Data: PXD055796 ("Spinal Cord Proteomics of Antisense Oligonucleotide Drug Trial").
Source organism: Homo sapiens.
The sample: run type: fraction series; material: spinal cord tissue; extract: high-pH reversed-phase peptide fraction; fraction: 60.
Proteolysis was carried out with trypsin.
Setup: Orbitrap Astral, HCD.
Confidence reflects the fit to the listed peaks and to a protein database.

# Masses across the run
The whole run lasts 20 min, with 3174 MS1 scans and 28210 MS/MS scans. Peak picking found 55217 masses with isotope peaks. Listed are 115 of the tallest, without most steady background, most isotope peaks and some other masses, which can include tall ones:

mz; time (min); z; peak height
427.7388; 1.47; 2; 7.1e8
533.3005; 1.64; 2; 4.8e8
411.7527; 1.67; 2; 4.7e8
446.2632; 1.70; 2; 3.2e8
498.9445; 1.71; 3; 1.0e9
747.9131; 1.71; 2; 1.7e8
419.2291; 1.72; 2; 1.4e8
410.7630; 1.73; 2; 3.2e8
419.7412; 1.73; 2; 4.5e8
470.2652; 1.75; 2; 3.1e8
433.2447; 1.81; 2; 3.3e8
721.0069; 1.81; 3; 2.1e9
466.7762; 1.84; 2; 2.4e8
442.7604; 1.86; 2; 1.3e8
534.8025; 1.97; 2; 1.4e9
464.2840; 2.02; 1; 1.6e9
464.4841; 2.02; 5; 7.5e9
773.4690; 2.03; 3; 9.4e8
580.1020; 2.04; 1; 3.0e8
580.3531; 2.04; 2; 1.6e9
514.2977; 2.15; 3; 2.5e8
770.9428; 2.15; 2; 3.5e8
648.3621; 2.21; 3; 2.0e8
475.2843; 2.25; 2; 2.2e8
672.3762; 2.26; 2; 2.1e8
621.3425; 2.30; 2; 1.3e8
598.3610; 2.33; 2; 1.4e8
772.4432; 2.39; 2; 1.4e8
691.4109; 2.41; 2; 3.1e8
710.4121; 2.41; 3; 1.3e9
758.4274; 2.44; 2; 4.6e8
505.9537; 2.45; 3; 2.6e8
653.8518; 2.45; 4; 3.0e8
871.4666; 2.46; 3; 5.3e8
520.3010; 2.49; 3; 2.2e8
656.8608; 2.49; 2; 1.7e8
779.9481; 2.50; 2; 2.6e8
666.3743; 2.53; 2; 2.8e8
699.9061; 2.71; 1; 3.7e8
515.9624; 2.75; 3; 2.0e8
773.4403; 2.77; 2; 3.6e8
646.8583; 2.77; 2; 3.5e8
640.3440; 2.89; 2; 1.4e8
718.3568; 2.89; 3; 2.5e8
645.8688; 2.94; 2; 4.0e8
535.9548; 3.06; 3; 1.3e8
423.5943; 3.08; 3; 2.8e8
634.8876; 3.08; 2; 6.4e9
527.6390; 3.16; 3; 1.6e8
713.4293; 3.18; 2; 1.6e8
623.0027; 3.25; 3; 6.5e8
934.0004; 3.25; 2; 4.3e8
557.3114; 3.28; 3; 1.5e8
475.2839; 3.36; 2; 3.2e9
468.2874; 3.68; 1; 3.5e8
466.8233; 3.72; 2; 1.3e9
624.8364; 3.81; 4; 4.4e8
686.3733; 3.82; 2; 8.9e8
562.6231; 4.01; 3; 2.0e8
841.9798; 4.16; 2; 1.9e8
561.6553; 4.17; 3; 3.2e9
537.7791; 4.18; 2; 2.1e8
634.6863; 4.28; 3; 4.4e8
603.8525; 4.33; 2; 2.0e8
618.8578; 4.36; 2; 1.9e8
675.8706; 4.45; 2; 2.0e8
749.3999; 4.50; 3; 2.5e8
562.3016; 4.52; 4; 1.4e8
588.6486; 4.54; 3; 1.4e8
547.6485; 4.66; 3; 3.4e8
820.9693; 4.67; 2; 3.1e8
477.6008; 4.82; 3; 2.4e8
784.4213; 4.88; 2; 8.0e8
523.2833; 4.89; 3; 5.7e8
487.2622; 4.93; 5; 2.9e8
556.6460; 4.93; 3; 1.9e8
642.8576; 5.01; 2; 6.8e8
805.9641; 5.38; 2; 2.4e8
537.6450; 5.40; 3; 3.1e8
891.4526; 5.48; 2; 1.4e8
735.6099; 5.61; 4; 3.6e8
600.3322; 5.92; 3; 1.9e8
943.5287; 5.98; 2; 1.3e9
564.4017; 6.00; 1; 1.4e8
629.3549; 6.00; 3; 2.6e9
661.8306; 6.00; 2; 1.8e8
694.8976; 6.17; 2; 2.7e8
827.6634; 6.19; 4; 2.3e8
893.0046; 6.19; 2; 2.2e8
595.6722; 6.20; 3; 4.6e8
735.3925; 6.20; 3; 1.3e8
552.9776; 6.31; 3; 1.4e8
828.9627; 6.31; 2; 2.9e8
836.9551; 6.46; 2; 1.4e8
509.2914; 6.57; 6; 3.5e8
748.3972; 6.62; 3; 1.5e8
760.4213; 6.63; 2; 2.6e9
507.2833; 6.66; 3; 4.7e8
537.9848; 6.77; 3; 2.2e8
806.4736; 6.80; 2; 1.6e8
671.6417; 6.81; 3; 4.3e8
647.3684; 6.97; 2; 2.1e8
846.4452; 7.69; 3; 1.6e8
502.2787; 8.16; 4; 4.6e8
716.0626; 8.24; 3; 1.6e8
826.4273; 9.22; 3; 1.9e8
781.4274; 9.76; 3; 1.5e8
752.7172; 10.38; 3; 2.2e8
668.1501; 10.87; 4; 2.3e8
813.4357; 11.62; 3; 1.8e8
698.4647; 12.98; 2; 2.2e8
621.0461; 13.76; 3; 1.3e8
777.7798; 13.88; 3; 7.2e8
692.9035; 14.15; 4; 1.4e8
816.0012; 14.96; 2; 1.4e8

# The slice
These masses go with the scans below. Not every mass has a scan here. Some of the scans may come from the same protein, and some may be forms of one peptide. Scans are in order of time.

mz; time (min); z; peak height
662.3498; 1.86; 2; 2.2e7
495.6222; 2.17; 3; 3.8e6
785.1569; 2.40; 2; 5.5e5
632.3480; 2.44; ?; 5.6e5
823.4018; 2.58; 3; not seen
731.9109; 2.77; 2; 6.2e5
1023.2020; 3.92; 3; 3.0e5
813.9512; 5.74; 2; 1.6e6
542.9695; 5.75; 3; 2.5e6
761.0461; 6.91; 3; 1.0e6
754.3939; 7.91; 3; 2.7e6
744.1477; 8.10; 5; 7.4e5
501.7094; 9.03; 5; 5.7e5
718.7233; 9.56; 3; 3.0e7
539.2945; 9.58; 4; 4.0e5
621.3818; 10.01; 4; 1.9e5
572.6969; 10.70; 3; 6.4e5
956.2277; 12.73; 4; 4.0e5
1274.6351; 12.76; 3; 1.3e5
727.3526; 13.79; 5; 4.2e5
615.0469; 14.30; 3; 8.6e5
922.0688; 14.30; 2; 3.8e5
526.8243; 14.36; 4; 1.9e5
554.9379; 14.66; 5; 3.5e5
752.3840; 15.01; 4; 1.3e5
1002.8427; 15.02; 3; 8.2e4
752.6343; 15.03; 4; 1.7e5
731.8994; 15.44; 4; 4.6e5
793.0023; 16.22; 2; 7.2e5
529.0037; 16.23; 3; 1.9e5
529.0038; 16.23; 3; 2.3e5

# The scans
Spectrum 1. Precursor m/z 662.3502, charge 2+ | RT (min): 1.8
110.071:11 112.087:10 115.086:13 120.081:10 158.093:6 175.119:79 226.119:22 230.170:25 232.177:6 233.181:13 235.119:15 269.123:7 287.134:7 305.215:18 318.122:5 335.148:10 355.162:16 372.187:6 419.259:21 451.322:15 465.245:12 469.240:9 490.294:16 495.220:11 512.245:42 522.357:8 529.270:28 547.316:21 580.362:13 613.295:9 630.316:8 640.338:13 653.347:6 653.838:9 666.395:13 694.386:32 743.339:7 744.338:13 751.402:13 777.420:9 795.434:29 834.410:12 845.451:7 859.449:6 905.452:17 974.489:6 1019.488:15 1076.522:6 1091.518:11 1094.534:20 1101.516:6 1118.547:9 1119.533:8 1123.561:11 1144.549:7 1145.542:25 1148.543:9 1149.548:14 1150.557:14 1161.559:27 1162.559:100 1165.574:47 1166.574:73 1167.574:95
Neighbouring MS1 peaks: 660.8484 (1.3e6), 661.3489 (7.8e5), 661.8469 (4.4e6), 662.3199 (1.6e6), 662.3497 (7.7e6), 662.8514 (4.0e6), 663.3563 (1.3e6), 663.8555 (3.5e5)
Suggested sequence: (+304.21)-NAGFTPQER, 99%
Ion assignments: 175.119 = y1 | 512.245 = y4-NH3 | 694.386 = b4 | 795.434 = b5 | 529.270 = y4 | 547.316 = b3 | 419.259 = b1 | 305.215 = cleaved tag | 905.452 = y8 | 355.162 = internal-PQE | 490.294 = b2 | 834.410 = y7 | 112.087 = immonium R-NH3 | 120.081 = immonium F | 613.295 = y5-NH3 | 777.420 = b5-H2O | 653.838 = prec-NH3++ | 630.316 = y5 | 287.134 = y2-NH3 | 158.093 = y1-NH3 | 653.347 = prec-H2O++

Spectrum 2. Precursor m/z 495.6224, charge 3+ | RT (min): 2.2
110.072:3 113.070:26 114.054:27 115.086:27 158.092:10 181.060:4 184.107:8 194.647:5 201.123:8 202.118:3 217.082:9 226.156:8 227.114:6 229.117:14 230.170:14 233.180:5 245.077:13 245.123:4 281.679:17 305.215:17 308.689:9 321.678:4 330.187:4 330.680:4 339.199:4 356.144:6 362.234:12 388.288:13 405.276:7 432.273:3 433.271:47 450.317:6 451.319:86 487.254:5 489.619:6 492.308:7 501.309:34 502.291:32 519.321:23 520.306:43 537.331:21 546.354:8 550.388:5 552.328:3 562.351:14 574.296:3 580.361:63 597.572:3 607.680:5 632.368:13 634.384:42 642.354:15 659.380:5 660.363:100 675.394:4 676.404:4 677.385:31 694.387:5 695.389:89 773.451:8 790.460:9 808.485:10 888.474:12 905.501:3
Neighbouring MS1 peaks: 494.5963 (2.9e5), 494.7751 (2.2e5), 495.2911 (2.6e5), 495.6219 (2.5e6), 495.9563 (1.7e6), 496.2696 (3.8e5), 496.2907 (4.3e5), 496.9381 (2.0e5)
Suggested sequence: (+304.21)-GASR(+0.98)IDEK(+304.21), 90%
Ion assignments: 660.363 = b4-NH3 | 695.389 = y3 | 451.319 = y1 | 580.361 = y2 | 433.271 = b2 | 520.306 = b3 | 502.291 = b3-H2O | 677.385 = b4 | 305.215 = cleaved tag | 281.679 = y2-H2O++ | 562.351 = y2-H2O | 229.117 = internal-ID | 245.077 = internal-DE | 362.234 = b1 | 888.474 = b6-NH3 | 808.485 = y4 | 217.082 = internal-DE-CO | 790.460 = b5 | 201.123 = internal-ID-CO | 773.451 = b5-NH3 | 492.308 = a3 | 405.276 = a2 | 227.114 = internal-SR(+0.98)-H2O | 489.619 = prec-H2O+++ | 659.380 = b4-H2O | 245.123 = internal-SR(+0.98) | 330.680 = b4-NH3++ | 339.199 = b4++ | 905.501 = b6

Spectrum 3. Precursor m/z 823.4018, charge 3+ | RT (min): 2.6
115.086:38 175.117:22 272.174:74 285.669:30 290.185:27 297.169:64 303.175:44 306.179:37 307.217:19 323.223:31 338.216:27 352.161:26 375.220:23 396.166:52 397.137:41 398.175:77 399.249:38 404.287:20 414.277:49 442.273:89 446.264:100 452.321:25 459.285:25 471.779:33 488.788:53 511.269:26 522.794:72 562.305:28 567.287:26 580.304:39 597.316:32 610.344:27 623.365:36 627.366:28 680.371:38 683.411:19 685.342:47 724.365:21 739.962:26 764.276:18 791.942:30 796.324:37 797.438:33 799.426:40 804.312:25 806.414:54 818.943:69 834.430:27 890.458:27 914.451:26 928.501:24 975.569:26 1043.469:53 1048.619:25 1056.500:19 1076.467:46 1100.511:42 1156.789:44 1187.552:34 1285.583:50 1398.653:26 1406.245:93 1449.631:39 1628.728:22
Suggested sequence: (+304.21)-HQ(+0.98)LRYYDSGEDTSC(+57.02)K(+304.21), 60%; or (+304.21)-HQLRYYDSGEDTSC(+57.02)K(+304.21) isolated at M+1, 30%
Ion assignments, assuming the first: 442.273 = b1 | 414.277 = a1 | 1100.511 = y7 | 799.426 = y4 | 680.371 = y3-H2O | 306.179 = y2++ | 1187.552 = y8 | 914.451 = y5 | 1628.728 = y11

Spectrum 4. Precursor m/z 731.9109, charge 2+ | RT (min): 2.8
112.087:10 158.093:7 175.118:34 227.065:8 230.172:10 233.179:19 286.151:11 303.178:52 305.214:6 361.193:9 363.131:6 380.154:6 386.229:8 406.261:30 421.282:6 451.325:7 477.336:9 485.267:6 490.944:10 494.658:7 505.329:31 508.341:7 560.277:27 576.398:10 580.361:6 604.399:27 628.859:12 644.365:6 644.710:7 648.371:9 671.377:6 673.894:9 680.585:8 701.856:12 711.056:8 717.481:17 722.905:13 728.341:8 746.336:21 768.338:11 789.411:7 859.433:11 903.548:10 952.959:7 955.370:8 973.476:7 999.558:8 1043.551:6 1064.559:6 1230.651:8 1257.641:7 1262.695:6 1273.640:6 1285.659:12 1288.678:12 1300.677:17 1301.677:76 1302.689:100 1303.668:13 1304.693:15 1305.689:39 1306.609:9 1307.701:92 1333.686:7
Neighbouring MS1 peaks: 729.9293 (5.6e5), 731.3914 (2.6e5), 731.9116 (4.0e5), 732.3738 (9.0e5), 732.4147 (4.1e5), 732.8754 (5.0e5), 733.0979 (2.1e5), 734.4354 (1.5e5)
Suggested sequence: (+304.21)-TVVIGEQEQR, 99%
Ion assignments: 303.178 = y2 | 175.118 = y1 | 505.329 = b2 | 406.261 = b1 | 604.399 = b3 | 560.277 = y4 | 746.336 = y6 | 717.481 = b4 | 722.905 = prec-H2O++ | 286.151 = y2-NH3 | 859.433 = y7 | 112.087 = immonium R-NH3 | 576.398 = a3 | 903.548 = b6 | 477.336 = a2 | 728.341 = y6-H2O | 158.093 = y1-NH3 | 305.214 = cleaved tag

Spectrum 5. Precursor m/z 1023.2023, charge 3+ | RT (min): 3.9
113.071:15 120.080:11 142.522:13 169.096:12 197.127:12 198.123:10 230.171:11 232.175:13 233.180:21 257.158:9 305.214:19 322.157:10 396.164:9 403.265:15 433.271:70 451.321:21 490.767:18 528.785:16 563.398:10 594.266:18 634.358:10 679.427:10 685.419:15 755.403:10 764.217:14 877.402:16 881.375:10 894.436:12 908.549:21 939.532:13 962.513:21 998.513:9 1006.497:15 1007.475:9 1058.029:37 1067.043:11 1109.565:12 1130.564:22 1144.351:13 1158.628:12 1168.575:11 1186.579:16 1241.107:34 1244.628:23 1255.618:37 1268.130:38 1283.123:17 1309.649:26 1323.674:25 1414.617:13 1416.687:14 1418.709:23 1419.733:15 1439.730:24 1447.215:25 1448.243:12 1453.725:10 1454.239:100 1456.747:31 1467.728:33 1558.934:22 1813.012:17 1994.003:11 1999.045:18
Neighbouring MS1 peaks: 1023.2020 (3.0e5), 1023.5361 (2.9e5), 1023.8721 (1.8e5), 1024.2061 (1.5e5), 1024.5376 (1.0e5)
Suggested sequence: (+304.21)-QFSSASSQQGQEEK(+304.21)EEDLK(+304.21), 90%
Ion assignments: 433.271 = b1 | 1255.618 = b9 | 1309.649 = y18-NH3++ | 1244.628 = y17++ | 1130.564 = b15++ | 451.321 = y1 | 962.513 = y11-NH3++ | 305.214 = cleaved tag | 1186.579 = b16-NH3++ | 120.080 = immonium F | 679.427 = y3

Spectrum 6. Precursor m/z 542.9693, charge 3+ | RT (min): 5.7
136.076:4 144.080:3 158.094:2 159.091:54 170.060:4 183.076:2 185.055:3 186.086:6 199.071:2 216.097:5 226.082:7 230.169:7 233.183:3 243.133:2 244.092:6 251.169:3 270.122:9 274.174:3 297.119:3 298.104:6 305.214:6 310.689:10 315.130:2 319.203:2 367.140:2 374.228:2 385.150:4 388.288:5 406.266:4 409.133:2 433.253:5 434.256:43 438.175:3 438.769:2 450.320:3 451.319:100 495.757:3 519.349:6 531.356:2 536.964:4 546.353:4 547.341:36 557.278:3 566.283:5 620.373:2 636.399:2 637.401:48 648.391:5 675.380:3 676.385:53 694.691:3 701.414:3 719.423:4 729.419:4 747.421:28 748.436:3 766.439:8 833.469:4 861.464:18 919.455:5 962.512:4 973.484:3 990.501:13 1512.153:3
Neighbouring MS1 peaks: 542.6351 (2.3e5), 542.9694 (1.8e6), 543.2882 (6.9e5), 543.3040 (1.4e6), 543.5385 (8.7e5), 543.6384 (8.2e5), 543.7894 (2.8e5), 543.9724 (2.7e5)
Suggested sequence: (+304.21)-EIEANEWK(+304.21), 99%
Ion assignments: 451.319 = y1 | 159.091 = immonium W | 676.385 = b3 | 637.401 = y2 | 434.256 = b1 | 547.341 = b2 | 747.421 = b4 | 861.464 = b5 | 990.501 = b6 | 310.689 = y2-NH3++ | 766.439 = y3 | 226.082 = internal-NE-H2O | 305.214 = cleaved tag | 186.086 = internal-AN | 244.092 = internal-NE | 519.349 = a2 | 648.391 = a3 | 216.097 = internal-NE-CO | 719.423 = a4 | 962.512 = a6 | 833.469 = a5 | 536.964 = prec-H2O+++ | 406.266 = a1 | 973.484 = b6-NH3 | 748.436 = y3-H2O | 297.119 = internal-EAN-H2O | 319.203 = y2++ | 620.373 = y2-NH3 | 315.130 = internal-EAN | 158.094 = internal-AN-CO | 243.133 = internal-IE

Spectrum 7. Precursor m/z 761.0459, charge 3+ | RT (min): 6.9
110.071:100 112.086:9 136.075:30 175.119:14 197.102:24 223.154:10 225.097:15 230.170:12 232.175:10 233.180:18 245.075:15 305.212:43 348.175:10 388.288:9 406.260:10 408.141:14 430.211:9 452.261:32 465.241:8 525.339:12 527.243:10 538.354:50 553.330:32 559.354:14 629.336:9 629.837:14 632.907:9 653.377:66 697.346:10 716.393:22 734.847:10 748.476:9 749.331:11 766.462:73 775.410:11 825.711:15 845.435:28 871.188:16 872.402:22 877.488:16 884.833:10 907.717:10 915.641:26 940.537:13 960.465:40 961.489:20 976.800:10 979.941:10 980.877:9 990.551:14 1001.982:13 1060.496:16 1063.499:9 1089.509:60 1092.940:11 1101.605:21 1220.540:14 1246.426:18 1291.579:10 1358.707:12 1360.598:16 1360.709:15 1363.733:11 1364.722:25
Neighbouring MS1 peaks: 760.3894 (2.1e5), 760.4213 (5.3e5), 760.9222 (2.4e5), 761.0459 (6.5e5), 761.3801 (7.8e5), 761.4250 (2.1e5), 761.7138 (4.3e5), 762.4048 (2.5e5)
Suggested sequence: (+304.21)-TFYEDEMASHLDSK(+304.21), 99%
Ion assignments: 110.071 = immonium H | 766.462 = y4 | 653.377 = y3 | 1089.509 = b6 | 538.354 = y2 | 305.212 = cleaved tag | 960.465 = b5 | 553.330 = b2 | 452.261 = y5++ | 136.075 = immonium Y | 845.435 = b4 | 197.102 = internal-SH-CO | 872.402 = b12++ | 716.393 = b3 | 1360.598 = b9-H2O | 245.075 = internal-ED | 225.097 = internal-SH | 990.551 = y6 | 408.141 = internal-YED | 1220.540 = b7 | 525.339 = a2 | 749.331 = b10-H2O++ | 406.260 = b1 | 1291.579 = b8

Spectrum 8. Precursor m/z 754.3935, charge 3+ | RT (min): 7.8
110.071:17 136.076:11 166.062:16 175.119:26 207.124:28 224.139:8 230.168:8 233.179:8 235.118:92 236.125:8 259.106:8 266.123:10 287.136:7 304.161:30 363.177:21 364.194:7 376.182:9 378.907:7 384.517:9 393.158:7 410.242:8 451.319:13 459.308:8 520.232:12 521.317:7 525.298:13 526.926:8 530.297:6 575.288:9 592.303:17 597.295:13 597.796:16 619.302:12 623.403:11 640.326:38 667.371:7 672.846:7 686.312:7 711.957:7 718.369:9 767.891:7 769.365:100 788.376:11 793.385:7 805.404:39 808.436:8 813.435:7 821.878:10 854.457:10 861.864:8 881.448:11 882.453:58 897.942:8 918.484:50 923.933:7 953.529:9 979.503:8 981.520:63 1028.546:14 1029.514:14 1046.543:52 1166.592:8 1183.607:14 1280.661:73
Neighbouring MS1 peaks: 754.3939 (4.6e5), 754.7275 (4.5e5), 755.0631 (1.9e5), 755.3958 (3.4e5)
Suggested sequence: (+304.21)-GYDELVPHQISVVSEER, 99%
Ion assignments: 769.365 = b4 | 235.118 = internal-PH | 1280.661 = y11 | 981.520 = b6 | 882.453 = b5 | 1046.543 = y9 | 918.484 = y8 | 805.404 = y7 | 640.326 = b3 | 304.161 = y2 | 207.124 = internal-PH-CO | 175.119 = y1 | 363.177 = internal-PHQ | 110.071 = immonium H | 592.303 = y10++ | 1029.514 = y9-NH3 | 1183.607 = y10 | 1028.546 = y9-H2O | 525.298 = b2 | 520.232 = y4 | 619.302 = y5 | 136.076 = immonium Y | 788.376 = y7-NH3 | 854.457 = a5 | 266.123 = internal-HQ | 718.369 = y6 | 953.529 = a6 | 1166.592 = y10-NH3 | 236.125 = internal-PH iso1 | 979.503 = b15++ | 813.435 = b12-NH3++ | 287.136 = y2-NH3

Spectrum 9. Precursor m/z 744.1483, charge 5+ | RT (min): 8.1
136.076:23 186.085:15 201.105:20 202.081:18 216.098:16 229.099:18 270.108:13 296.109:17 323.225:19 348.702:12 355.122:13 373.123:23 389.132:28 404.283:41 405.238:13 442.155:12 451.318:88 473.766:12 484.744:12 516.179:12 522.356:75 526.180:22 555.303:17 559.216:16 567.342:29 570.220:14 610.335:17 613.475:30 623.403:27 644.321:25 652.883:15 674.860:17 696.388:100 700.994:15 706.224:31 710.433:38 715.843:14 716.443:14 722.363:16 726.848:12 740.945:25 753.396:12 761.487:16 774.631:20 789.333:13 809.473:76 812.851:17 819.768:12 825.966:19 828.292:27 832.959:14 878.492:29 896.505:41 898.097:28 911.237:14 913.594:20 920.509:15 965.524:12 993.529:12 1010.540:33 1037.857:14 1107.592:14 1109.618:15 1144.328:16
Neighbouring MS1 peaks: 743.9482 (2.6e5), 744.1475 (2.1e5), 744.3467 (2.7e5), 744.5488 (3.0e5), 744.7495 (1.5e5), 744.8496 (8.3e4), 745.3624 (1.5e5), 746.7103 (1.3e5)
Suggested sequence: none found
Some peaks fit a peptide that may have been co-isolated: (+304.21)-VYELSNVQEDSQPMC(+57.02)YSNC(+57.02)PDGQSTAK(+304.21) (5+, m/z 743.95): 451.318 = y1 | 522.356 = y2 | 623.403 = y3 | 696.388 = b3 | 710.433 = y4 | 809.473 = b4 | 896.505 = b5 | 1010.540 = y7 | 1107.592 = y8 | 1109.618 = b7

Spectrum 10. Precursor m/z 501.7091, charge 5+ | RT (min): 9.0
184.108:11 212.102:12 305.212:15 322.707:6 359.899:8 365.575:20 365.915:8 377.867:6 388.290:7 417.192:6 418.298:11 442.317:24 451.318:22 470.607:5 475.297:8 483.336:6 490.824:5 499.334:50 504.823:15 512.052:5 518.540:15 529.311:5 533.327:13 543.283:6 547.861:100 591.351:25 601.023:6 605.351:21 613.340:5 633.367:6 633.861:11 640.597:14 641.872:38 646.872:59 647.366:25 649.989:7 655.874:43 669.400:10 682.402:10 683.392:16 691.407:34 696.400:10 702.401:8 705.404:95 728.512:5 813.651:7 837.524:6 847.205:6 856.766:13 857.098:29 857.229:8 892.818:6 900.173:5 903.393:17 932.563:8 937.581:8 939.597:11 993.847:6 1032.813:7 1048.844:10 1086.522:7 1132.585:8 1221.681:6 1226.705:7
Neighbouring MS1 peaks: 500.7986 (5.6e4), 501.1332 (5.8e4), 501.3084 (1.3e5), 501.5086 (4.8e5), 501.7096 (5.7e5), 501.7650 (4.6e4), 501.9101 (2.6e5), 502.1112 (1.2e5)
Suggested sequence: (+304.21)-LDFLRPYTVPNK(+304.21)K(+304.21) isolated at M+1, 99%
Ion assignments: 547.861 = y4++ | 705.404 = b9++ | 646.872 = b8-H2O++ | 499.334 = y3++ | 655.874 = b8++ | 647.366 = b8-NH3++ | 442.317 = y2++ | 451.318 = y1 | 605.351 = b7++ | 365.575 = y4+++ | 305.212 = cleaved tag | 533.327 = b2 | 212.102 = internal-PN | 184.108 = internal-PN-CO | 418.298 = b1 | 696.400 = b9-H2O++ | 475.297 = b5++ | 932.563 = b5-NH3 | 490.824 = y3-NH3++

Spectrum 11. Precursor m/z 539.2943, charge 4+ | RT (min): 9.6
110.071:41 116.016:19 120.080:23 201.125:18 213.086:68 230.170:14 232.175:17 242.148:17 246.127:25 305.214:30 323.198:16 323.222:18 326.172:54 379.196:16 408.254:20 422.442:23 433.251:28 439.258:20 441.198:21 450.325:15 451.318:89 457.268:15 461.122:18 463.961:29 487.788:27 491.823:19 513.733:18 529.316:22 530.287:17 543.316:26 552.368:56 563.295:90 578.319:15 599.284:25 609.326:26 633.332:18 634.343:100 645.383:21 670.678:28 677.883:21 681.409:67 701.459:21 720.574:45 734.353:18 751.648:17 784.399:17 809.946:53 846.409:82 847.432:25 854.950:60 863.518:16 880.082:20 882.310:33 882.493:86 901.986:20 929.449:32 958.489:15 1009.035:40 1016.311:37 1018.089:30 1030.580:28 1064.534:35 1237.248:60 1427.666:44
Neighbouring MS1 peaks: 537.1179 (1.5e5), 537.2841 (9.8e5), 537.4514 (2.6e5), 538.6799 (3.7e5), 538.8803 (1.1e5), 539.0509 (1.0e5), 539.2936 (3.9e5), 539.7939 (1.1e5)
Suggested sequence: (+304.21)-EEAPDILC(+57.02)LQETK(+304.21), 99%
Ion assignments: 634.343 = b3 | 563.295 = b2 | 451.318 = y1 | 846.409 = b5 | 681.409 = y3 | 552.368 = y2 | 326.172 = internal-PDI | 305.214 = cleaved tag | 599.284 = internal-PDILC(+57.02)

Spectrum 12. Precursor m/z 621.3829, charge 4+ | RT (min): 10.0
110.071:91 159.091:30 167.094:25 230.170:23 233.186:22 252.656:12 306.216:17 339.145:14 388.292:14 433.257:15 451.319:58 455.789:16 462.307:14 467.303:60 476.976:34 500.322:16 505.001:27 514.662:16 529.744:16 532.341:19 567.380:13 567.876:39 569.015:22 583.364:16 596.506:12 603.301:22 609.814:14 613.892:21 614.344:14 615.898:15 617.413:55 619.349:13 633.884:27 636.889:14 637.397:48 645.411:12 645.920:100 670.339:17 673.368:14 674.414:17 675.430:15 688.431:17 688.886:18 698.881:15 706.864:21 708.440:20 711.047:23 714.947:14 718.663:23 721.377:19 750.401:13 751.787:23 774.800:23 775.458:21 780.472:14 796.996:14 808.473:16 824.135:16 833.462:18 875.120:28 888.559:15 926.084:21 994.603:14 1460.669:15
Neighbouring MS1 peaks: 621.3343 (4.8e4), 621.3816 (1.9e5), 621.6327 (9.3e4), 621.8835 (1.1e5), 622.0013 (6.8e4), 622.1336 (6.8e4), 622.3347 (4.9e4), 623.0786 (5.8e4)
Suggested sequence: (+304.21)-GAVVAK(+304.21)VGHLYAAWK(+304.21), 99%
Ion assignments: 645.920 = b8++ | 110.071 = immonium H | 451.319 = y1 | 617.413 = b7++ | 637.397 = y2 | 567.876 = b6++ | 159.091 = immonium W | 708.440 = y3 | 532.341 = b3

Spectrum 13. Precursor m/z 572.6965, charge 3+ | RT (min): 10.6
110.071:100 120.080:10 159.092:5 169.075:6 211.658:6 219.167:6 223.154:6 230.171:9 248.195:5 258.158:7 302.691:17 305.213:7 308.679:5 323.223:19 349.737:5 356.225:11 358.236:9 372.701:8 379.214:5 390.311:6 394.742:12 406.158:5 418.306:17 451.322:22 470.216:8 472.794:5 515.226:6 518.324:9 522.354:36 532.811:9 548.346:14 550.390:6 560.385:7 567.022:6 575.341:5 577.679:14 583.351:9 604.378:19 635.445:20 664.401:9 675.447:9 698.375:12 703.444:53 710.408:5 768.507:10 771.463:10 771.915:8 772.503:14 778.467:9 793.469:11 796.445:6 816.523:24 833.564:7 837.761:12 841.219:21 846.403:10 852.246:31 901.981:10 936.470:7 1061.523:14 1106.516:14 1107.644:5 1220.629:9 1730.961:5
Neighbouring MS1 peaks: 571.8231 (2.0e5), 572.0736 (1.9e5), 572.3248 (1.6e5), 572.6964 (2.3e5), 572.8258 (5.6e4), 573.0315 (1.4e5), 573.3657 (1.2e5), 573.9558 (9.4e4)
Suggested sequence: (+304.21)-IWVLQHLAK(+304.21), 99%
Ion assignments: 110.071 = immonium H | 703.444 = b3 | 522.354 = y2 | 816.523 = b4 | 451.322 = y1 | 635.445 = y3 | 604.378 = b2 | 418.306 = b1 | 548.346 = y7-NH3++ | 772.503 = y4 | 532.811 = b6-NH3++ | 675.447 = a3 | 305.213 = cleaved tag | 567.022 = prec-NH3+++ | 390.311 = a1 | 159.092 = immonium W

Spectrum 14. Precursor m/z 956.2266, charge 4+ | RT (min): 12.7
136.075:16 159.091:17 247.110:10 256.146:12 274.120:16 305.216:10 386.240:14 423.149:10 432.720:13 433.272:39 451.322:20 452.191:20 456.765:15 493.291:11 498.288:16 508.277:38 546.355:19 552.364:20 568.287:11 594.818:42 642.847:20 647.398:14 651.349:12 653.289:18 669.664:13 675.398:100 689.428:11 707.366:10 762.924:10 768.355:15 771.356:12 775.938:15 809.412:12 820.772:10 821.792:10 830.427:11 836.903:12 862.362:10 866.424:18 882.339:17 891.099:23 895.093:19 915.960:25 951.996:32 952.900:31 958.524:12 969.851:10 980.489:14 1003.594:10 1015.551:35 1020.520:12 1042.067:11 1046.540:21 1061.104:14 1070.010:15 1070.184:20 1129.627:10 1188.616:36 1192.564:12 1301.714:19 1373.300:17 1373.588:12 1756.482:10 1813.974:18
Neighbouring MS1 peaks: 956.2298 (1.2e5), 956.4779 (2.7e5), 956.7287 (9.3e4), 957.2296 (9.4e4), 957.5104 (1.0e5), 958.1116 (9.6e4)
Suggested sequence: (+304.21)-QLEPWGLEYQEANQVDWELPASDEHTK(+304.21) isolated at M+1, 98%
Ion assignments: 675.398 = b3 | 594.818 = y8++ | 433.272 = b1 | 1188.616 = y8 | 1015.551 = b6 | 915.960 = y13++ | 642.847 = y9-NH3++ | 552.364 = y2 | 451.322 = y1 | 1301.714 = y9 | 546.355 = b2 | 866.424 = y12++ | 159.091 = immonium W | 136.075 = immonium Y | 647.398 = a3 | 1192.564 = y18-NH3++ | 1020.520 = y6 | 651.349 = y9++ | 958.524 = b5 | 689.428 = y3 | 707.366 = y10-NH3++ | 305.216 = cleaved tag

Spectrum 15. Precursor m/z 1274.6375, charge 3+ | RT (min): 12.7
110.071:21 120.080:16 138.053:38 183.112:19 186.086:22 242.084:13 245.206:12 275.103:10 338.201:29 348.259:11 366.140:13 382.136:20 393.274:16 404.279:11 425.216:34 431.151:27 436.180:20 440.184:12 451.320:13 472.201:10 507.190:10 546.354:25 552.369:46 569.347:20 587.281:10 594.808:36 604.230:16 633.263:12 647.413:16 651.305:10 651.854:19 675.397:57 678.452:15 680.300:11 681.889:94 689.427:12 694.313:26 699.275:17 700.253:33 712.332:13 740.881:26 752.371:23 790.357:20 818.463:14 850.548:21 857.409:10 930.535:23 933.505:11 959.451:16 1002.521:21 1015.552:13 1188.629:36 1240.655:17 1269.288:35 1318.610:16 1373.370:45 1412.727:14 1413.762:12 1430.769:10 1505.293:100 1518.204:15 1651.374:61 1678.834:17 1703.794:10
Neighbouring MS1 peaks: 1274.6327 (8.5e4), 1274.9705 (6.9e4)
Suggested sequence: (+304.21)-QLEPWGLEYQEANQVDWELPASDEHTK(+304.21) isolated at M+1, 85%
Ion assignments: 675.397 = b3 | 552.369 = y2 | 594.808 = y8++ | 1188.629 = y8 | 546.354 = b2 | 110.071 = immonium H | 1002.521 = y6-H2O | 382.136 = internal-DEH | 1240.655 = b8-NH3 | 647.413 = a3 | 818.463 = y4 | 1412.727 = y10-H2O | 1015.552 = b6 | 451.320 = y1 | 689.427 = y3 | 933.505 = y5 | 857.409 = y12-H2O++ | 1430.769 = y10

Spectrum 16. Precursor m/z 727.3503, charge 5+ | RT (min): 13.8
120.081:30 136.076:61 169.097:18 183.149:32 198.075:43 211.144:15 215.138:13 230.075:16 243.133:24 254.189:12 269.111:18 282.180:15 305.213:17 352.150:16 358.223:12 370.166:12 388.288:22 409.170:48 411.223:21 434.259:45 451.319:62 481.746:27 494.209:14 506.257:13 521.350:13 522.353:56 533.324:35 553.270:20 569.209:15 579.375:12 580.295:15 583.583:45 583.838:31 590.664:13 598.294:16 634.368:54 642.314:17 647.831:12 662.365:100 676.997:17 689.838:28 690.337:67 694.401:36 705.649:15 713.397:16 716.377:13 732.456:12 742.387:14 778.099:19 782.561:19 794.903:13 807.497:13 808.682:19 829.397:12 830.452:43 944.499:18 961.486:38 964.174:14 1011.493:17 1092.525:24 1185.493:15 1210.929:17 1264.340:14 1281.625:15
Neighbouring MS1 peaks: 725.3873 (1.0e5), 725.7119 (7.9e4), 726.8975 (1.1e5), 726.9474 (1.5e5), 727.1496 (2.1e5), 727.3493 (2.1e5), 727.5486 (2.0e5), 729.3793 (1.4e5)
Suggested sequence: (+304.21)-TLDPDDMVYC(+57.02)GIYDNALDNDNYNLAK(+304.21) isolated at M+2, 60%
Ion assignments: 451.319 = y1 | 136.076 = immonium Y | 522.353 = y2 | 634.368 = b3 | 961.486 = b6 | 1092.525 = b7 | 305.213 = cleaved tag | 494.209 = internal-YC(+57.02)GI | 742.387 = y10++ | 732.456 = y4-NH3

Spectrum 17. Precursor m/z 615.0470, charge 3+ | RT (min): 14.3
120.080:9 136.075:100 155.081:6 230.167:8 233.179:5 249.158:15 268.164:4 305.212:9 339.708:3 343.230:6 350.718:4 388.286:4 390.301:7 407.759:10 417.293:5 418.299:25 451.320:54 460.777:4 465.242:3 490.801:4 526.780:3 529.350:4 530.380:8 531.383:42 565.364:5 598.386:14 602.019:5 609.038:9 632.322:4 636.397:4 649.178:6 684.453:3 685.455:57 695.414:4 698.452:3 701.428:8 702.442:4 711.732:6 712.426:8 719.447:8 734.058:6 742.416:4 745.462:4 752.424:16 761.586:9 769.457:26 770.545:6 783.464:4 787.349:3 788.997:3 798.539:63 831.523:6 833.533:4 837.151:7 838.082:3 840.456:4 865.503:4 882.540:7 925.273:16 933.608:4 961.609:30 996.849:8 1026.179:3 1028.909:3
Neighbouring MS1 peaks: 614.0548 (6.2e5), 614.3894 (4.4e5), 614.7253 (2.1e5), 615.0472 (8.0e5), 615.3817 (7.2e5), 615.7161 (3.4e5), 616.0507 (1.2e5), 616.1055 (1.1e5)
Suggested sequence: (+304.21)-ILPGLYIGNFK(+304.21), 99%
Ion assignments: 136.075 = immonium Y | 798.539 = b5 | 685.455 = b4 | 451.320 = y1 | 531.383 = b2 | 961.609 = b6 | 769.457 = y4 | 418.299 = b1 | 752.424 = y4-NH3 | 598.386 = y2 | 120.080 = immonium F | 609.038 = prec-H2O+++ | 712.426 = y3 | 882.540 = y5 | 390.301 = a1 | 155.081 = internal-PG | 770.545 = a5 | 268.164 = internal-LPG | 933.608 = a6 | 865.503 = y5-NH3 | 695.414 = y3-NH3

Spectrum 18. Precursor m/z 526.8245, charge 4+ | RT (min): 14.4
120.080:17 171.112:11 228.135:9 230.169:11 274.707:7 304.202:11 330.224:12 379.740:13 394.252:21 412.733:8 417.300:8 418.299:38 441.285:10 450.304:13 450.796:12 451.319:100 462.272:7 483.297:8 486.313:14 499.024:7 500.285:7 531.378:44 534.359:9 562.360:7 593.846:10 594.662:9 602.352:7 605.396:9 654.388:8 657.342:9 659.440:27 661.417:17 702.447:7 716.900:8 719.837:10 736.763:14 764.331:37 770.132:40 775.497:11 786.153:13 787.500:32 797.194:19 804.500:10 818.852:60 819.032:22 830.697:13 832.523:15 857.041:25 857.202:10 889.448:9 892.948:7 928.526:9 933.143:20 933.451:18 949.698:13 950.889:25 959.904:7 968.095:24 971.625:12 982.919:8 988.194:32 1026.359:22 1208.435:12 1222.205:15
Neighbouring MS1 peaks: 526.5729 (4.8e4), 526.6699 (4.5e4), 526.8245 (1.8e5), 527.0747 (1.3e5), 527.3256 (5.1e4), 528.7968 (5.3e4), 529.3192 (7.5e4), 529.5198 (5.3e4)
Suggested sequence: (+304.21)-ILQQLAVAMGPNIK(+304.21), 99%
Ion assignments: 451.319 = y1 | 531.378 = b2 | 418.299 = b1 | 787.500 = b4 | 659.440 = b3 | 661.417 = y3-NH3 | 832.523 = y5 | 379.740 = y4-NH3++ | 971.625 = b6 | 775.497 = y4

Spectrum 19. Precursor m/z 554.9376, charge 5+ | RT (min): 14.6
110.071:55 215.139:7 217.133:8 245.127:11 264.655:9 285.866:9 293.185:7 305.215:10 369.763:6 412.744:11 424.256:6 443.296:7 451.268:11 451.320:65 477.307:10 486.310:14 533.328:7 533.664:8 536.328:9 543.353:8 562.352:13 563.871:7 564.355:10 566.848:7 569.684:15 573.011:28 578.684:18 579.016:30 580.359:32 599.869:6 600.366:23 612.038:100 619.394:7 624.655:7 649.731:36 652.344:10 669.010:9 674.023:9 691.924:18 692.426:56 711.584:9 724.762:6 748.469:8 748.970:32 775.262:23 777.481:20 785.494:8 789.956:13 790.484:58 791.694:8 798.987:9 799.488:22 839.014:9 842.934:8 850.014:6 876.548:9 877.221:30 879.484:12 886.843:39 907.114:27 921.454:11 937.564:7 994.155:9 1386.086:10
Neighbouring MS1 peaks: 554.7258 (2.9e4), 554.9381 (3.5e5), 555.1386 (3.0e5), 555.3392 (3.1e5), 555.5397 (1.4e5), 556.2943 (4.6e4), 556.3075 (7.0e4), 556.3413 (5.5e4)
Suggested sequence: (+304.21)-K(+304.21)FSLDALITHVLPFEK(+304.21), 99%
Ion assignments: 612.038 = b11+++ | 451.320 = y1 | 790.484 = b9-H2O++ | 692.426 = b7++ | 110.071 = immonium H | 649.731 = b12+++ | 580.359 = y2 | 748.970 = b8++ | 579.016 = b10+++ | 600.366 = b5++ | 799.488 = b9++ | 486.310 = b3++ | 562.352 = y2-H2O | 451.268 = internal-ITHV | 412.744 = y4++ | 245.127 = internal-PF | 477.307 = b3-H2O++ | 305.215 = cleaved tag | 217.133 = internal-PF-CO | 215.139 = internal-IT | 937.564 = y5

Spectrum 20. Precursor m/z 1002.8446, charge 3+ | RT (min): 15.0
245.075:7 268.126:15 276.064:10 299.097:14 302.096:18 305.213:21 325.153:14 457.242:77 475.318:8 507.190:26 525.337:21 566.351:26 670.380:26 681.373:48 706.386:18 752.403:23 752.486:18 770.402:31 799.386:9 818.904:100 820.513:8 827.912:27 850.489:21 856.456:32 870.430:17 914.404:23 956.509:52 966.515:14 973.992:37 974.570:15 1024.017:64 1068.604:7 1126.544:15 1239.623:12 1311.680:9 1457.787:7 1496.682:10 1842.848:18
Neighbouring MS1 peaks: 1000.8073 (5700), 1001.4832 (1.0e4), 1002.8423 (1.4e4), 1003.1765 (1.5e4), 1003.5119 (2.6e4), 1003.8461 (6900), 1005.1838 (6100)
Suggested sequence: (+304.21)-LEHGDGGILDLDDILC(+57.02)DVADDK(+304.21), 99%
Ion assignments: 818.904 = b13-H2O++ | 457.242 = b6++ | 681.373 = y3 | 856.456 = b5 | 770.402 = b12++ | 827.912 = b13++ | 566.351 = y2 | 752.403 = y4 | 305.213 = cleaved tag | 1126.544 = y7 | 966.515 = y6 | 1239.623 = y8 | 276.064 = internal-C(+57.02)D | 1311.680 = b10

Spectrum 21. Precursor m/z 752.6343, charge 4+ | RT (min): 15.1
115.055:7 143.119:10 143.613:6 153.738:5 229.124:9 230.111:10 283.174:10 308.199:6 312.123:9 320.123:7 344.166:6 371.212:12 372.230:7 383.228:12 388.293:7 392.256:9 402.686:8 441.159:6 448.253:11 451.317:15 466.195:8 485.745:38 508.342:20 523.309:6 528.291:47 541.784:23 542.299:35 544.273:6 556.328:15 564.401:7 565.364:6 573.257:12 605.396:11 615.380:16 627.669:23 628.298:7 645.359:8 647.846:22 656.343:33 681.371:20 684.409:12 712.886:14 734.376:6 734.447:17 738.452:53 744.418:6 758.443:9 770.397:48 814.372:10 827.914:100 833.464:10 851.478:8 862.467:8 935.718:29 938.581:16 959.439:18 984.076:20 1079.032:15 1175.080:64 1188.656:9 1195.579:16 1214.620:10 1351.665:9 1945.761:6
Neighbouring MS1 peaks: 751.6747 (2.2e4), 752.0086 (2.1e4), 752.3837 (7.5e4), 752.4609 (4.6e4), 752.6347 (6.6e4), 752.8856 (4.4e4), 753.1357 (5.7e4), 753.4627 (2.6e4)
Suggested sequence: (+304.21)-LEHGDGGILDLDDILC(+57.02)DVADDK(+304.21) isolated at M+1, 99%
Ion assignments: 827.914 = b13++ | 770.397 = b12++ | 485.745 = b7++ | 656.343 = b10++ | 681.371 = y3 | 451.317 = y1 | 712.886 = b11++ | 371.212 = b4++ | 833.464 = y5-H2O | 851.478 = y5 | 734.376 = y10++

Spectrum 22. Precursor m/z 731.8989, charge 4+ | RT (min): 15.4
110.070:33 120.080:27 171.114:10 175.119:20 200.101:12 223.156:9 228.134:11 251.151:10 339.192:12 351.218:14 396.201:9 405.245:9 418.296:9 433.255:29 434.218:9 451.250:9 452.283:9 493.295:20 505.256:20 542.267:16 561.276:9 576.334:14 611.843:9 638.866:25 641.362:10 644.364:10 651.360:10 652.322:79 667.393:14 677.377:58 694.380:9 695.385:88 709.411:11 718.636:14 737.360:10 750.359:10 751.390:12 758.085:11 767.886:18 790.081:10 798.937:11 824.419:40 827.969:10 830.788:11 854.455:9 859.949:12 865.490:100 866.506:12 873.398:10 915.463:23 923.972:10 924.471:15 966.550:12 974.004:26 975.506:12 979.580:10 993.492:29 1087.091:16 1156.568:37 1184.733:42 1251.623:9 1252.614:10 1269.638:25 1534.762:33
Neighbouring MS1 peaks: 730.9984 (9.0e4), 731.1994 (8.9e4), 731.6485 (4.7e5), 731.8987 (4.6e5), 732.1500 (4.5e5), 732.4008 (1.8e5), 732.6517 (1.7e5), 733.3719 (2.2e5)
Suggested sequence: (+304.21)-STTTIGLVQALGAHLYQNVFAC(+57.02)VR isolated at M+1, 99%
Ion assignments: 865.490 = b6 | 695.385 = b4 | 652.322 = y5 | 677.377 = b4-H2O | 824.419 = y14++ | 1156.568 = y9 | 110.070 = immonium H | 1534.762 = y13 | 993.492 = y8 | 120.080 = immonium F | 1269.638 = y10 | 915.463 = y16-NH3++ | 493.295 = b2 | 505.256 = y4 | 175.119 = y1 | 767.886 = y13++ | 542.267 = internal-HLYQ | 1087.091 = b18++ | 924.471 = y16++ iso1 | 576.334 = b3-H2O | 667.393 = a4 | 200.101 = internal-QA | 751.390 = y6 | 859.949 = y15++ | 228.134 = internal-VQ | 923.972 = y16++ | 251.151 = internal-HL | 827.969 = b14++ | 171.114 = internal-IG | 1252.614 = y10-NH3 | 223.156 = internal-HL-CO | 434.218 = y3

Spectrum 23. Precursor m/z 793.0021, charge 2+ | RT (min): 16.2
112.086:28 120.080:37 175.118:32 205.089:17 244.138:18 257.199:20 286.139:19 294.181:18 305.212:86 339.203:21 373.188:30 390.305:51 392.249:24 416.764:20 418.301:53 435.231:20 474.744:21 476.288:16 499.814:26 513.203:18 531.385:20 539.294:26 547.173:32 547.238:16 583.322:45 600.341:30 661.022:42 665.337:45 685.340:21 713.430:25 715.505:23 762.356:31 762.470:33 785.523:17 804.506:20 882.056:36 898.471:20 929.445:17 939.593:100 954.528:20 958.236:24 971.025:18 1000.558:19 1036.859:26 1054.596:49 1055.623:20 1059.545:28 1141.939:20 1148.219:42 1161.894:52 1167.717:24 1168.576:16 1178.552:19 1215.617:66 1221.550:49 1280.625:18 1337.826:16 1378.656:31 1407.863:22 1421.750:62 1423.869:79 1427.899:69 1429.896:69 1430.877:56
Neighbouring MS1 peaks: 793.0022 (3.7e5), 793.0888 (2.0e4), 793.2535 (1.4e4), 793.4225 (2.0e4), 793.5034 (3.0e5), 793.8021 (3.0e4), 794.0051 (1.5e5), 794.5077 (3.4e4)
Suggested sequence: (+304.21)-ILDLLIPLTNR, 99%
Ion assignments: 939.593 = y8 | 305.212 = cleaved tag | 418.301 = b1 | 390.305 = a1 | 583.322 = y5-NH3 | 175.118 = y1 | 600.341 = y5 | 373.188 = y3-NH3 | 112.086 = immonium R-NH3 | 713.430 = y6 | 1167.717 = y10 | 531.385 = b2

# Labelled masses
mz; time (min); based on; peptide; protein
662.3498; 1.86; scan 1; (+304.21)-NAGFTPQER; APEX1
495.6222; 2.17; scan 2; (+304.21)-GASR(+0.98)IDEK(+304.21); CKAP5
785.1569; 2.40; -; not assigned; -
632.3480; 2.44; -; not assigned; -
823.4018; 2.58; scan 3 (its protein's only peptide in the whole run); (+304.21)-HQ(+0.98)LRYYDSGEDTSC(+57.02)K(+304.21) (uncertain); SBF2 (rests on one peptide)
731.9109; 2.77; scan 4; (+304.21)-TVVIGEQEQR; PRUNE2
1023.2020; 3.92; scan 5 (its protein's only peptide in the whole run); (+304.21)-QFSSASSQQGQEEK(+304.21)EEDLK(+304.21); EIF2B3 (rests on one peptide)
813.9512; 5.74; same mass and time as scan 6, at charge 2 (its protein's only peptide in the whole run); (+304.21)-EIEANEWK(+304.21); TACC1 (rests on one peptide)
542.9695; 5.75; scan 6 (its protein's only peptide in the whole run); (+304.21)-EIEANEWK(+304.21); TACC1 (rests on one peptide)
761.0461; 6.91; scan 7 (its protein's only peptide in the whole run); (+304.21)-TFYEDEMASHLDSK(+304.21); AKAP8L (rests on one peptide)
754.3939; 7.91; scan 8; (+304.21)-GYDELVPHQISVVSEER; AGL
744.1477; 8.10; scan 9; not assigned; -
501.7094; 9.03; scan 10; (+304.21)-LDFLRPYTVPNK(+304.21)K(+304.21) isolated at M+1; PSMB7
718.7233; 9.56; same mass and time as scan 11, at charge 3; (+304.21)-EEAPDILC(+57.02)LQETK(+304.21); APEX1
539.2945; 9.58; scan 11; (+304.21)-EEAPDILC(+57.02)LQETK(+304.21); APEX1
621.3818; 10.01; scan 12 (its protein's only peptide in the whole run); (+304.21)-GAVVAK(+304.21)VGHLYAAWK(+304.21); HAPLN2 (rests on one peptide)
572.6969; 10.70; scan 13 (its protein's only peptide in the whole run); (+304.21)-IWVLQHLAK(+304.21); PTAR1 (rests on one peptide)
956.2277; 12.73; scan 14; (+304.21)-QLEPWGLEYQEANQVDWELPASDEHTK(+304.21) isolated at M+1; PRUNE2
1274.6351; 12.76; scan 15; (+304.21)-QLEPWGLEYQEANQVDWELPASDEHTK(+304.21) isolated at M+1; PRUNE2
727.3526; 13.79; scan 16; (+304.21)-TLDPDDMVYC(+57.02)GIYDNALDNDNYNLAK(+304.21) isolated at M+2 (uncertain); AGL, if the peptide is right
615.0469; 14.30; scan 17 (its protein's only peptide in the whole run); (+304.21)-ILPGLYIGNFK(+304.21); DUSP22 (rests on one peptide)
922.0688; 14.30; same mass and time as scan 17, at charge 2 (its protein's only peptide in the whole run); (+304.21)-ILPGLYIGNFK(+304.21); DUSP22 (rests on one peptide)
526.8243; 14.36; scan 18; (+304.21)-ILQQLAVAMGPNIK(+304.21); CKAP5
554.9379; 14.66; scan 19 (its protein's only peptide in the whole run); (+304.21)-K(+304.21)FSLDALITHVLPFEK(+304.21); ADH1B (or a close relative) (rests on one peptide)
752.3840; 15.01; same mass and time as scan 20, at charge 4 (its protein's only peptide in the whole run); (+304.21)-LEHGDGGILDLDDILC(+57.02)DVADDK(+304.21); PARD3 (rests on one peptide)
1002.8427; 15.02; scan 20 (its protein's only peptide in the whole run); (+304.21)-LEHGDGGILDLDDILC(+57.02)DVADDK(+304.21); PARD3 (rests on one peptide)
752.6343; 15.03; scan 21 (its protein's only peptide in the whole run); (+304.21)-LEHGDGGILDLDDILC(+57.02)DVADDK(+304.21) isolated at M+1; PARD3 (rests on one peptide)
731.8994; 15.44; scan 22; (+304.21)-STTTIGLVQALGAHLYQNVFAC(+57.02)VR isolated at M+1; MTHFD1
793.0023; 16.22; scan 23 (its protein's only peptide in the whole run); (+304.21)-ILDLLIPLTNR; ASB3 (rests on one peptide)
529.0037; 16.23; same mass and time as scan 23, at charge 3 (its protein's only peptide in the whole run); (+304.21)-ILDLLIPLTNR; ASB3 (rests on one peptide)
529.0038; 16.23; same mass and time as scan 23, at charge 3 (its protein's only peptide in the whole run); (+304.21)-ILDLLIPLTNR; ASB3 (rests on one peptide)

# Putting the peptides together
- Scans 1 and 11: 2 peptides of DNA repair nuclease/redox regulator APEX1 (APEX1, P27695). These scans cover residues 86-98 and 229-237 of its 318 residues.
- Scans 2 and 18: 2 peptides of Cytoskeleton-associated protein 5 (CKAP5, Q14008). These scans cover residues 923-936 and 1816-1823 of its 2032 residues.
- Scans 4, 14 and 15: 2 peptides of Protein prune homolog 2 (PRUNE2, Q8WUY3). These scans cover residues 1171-1197 and 2884-2893 of its 3088 residues.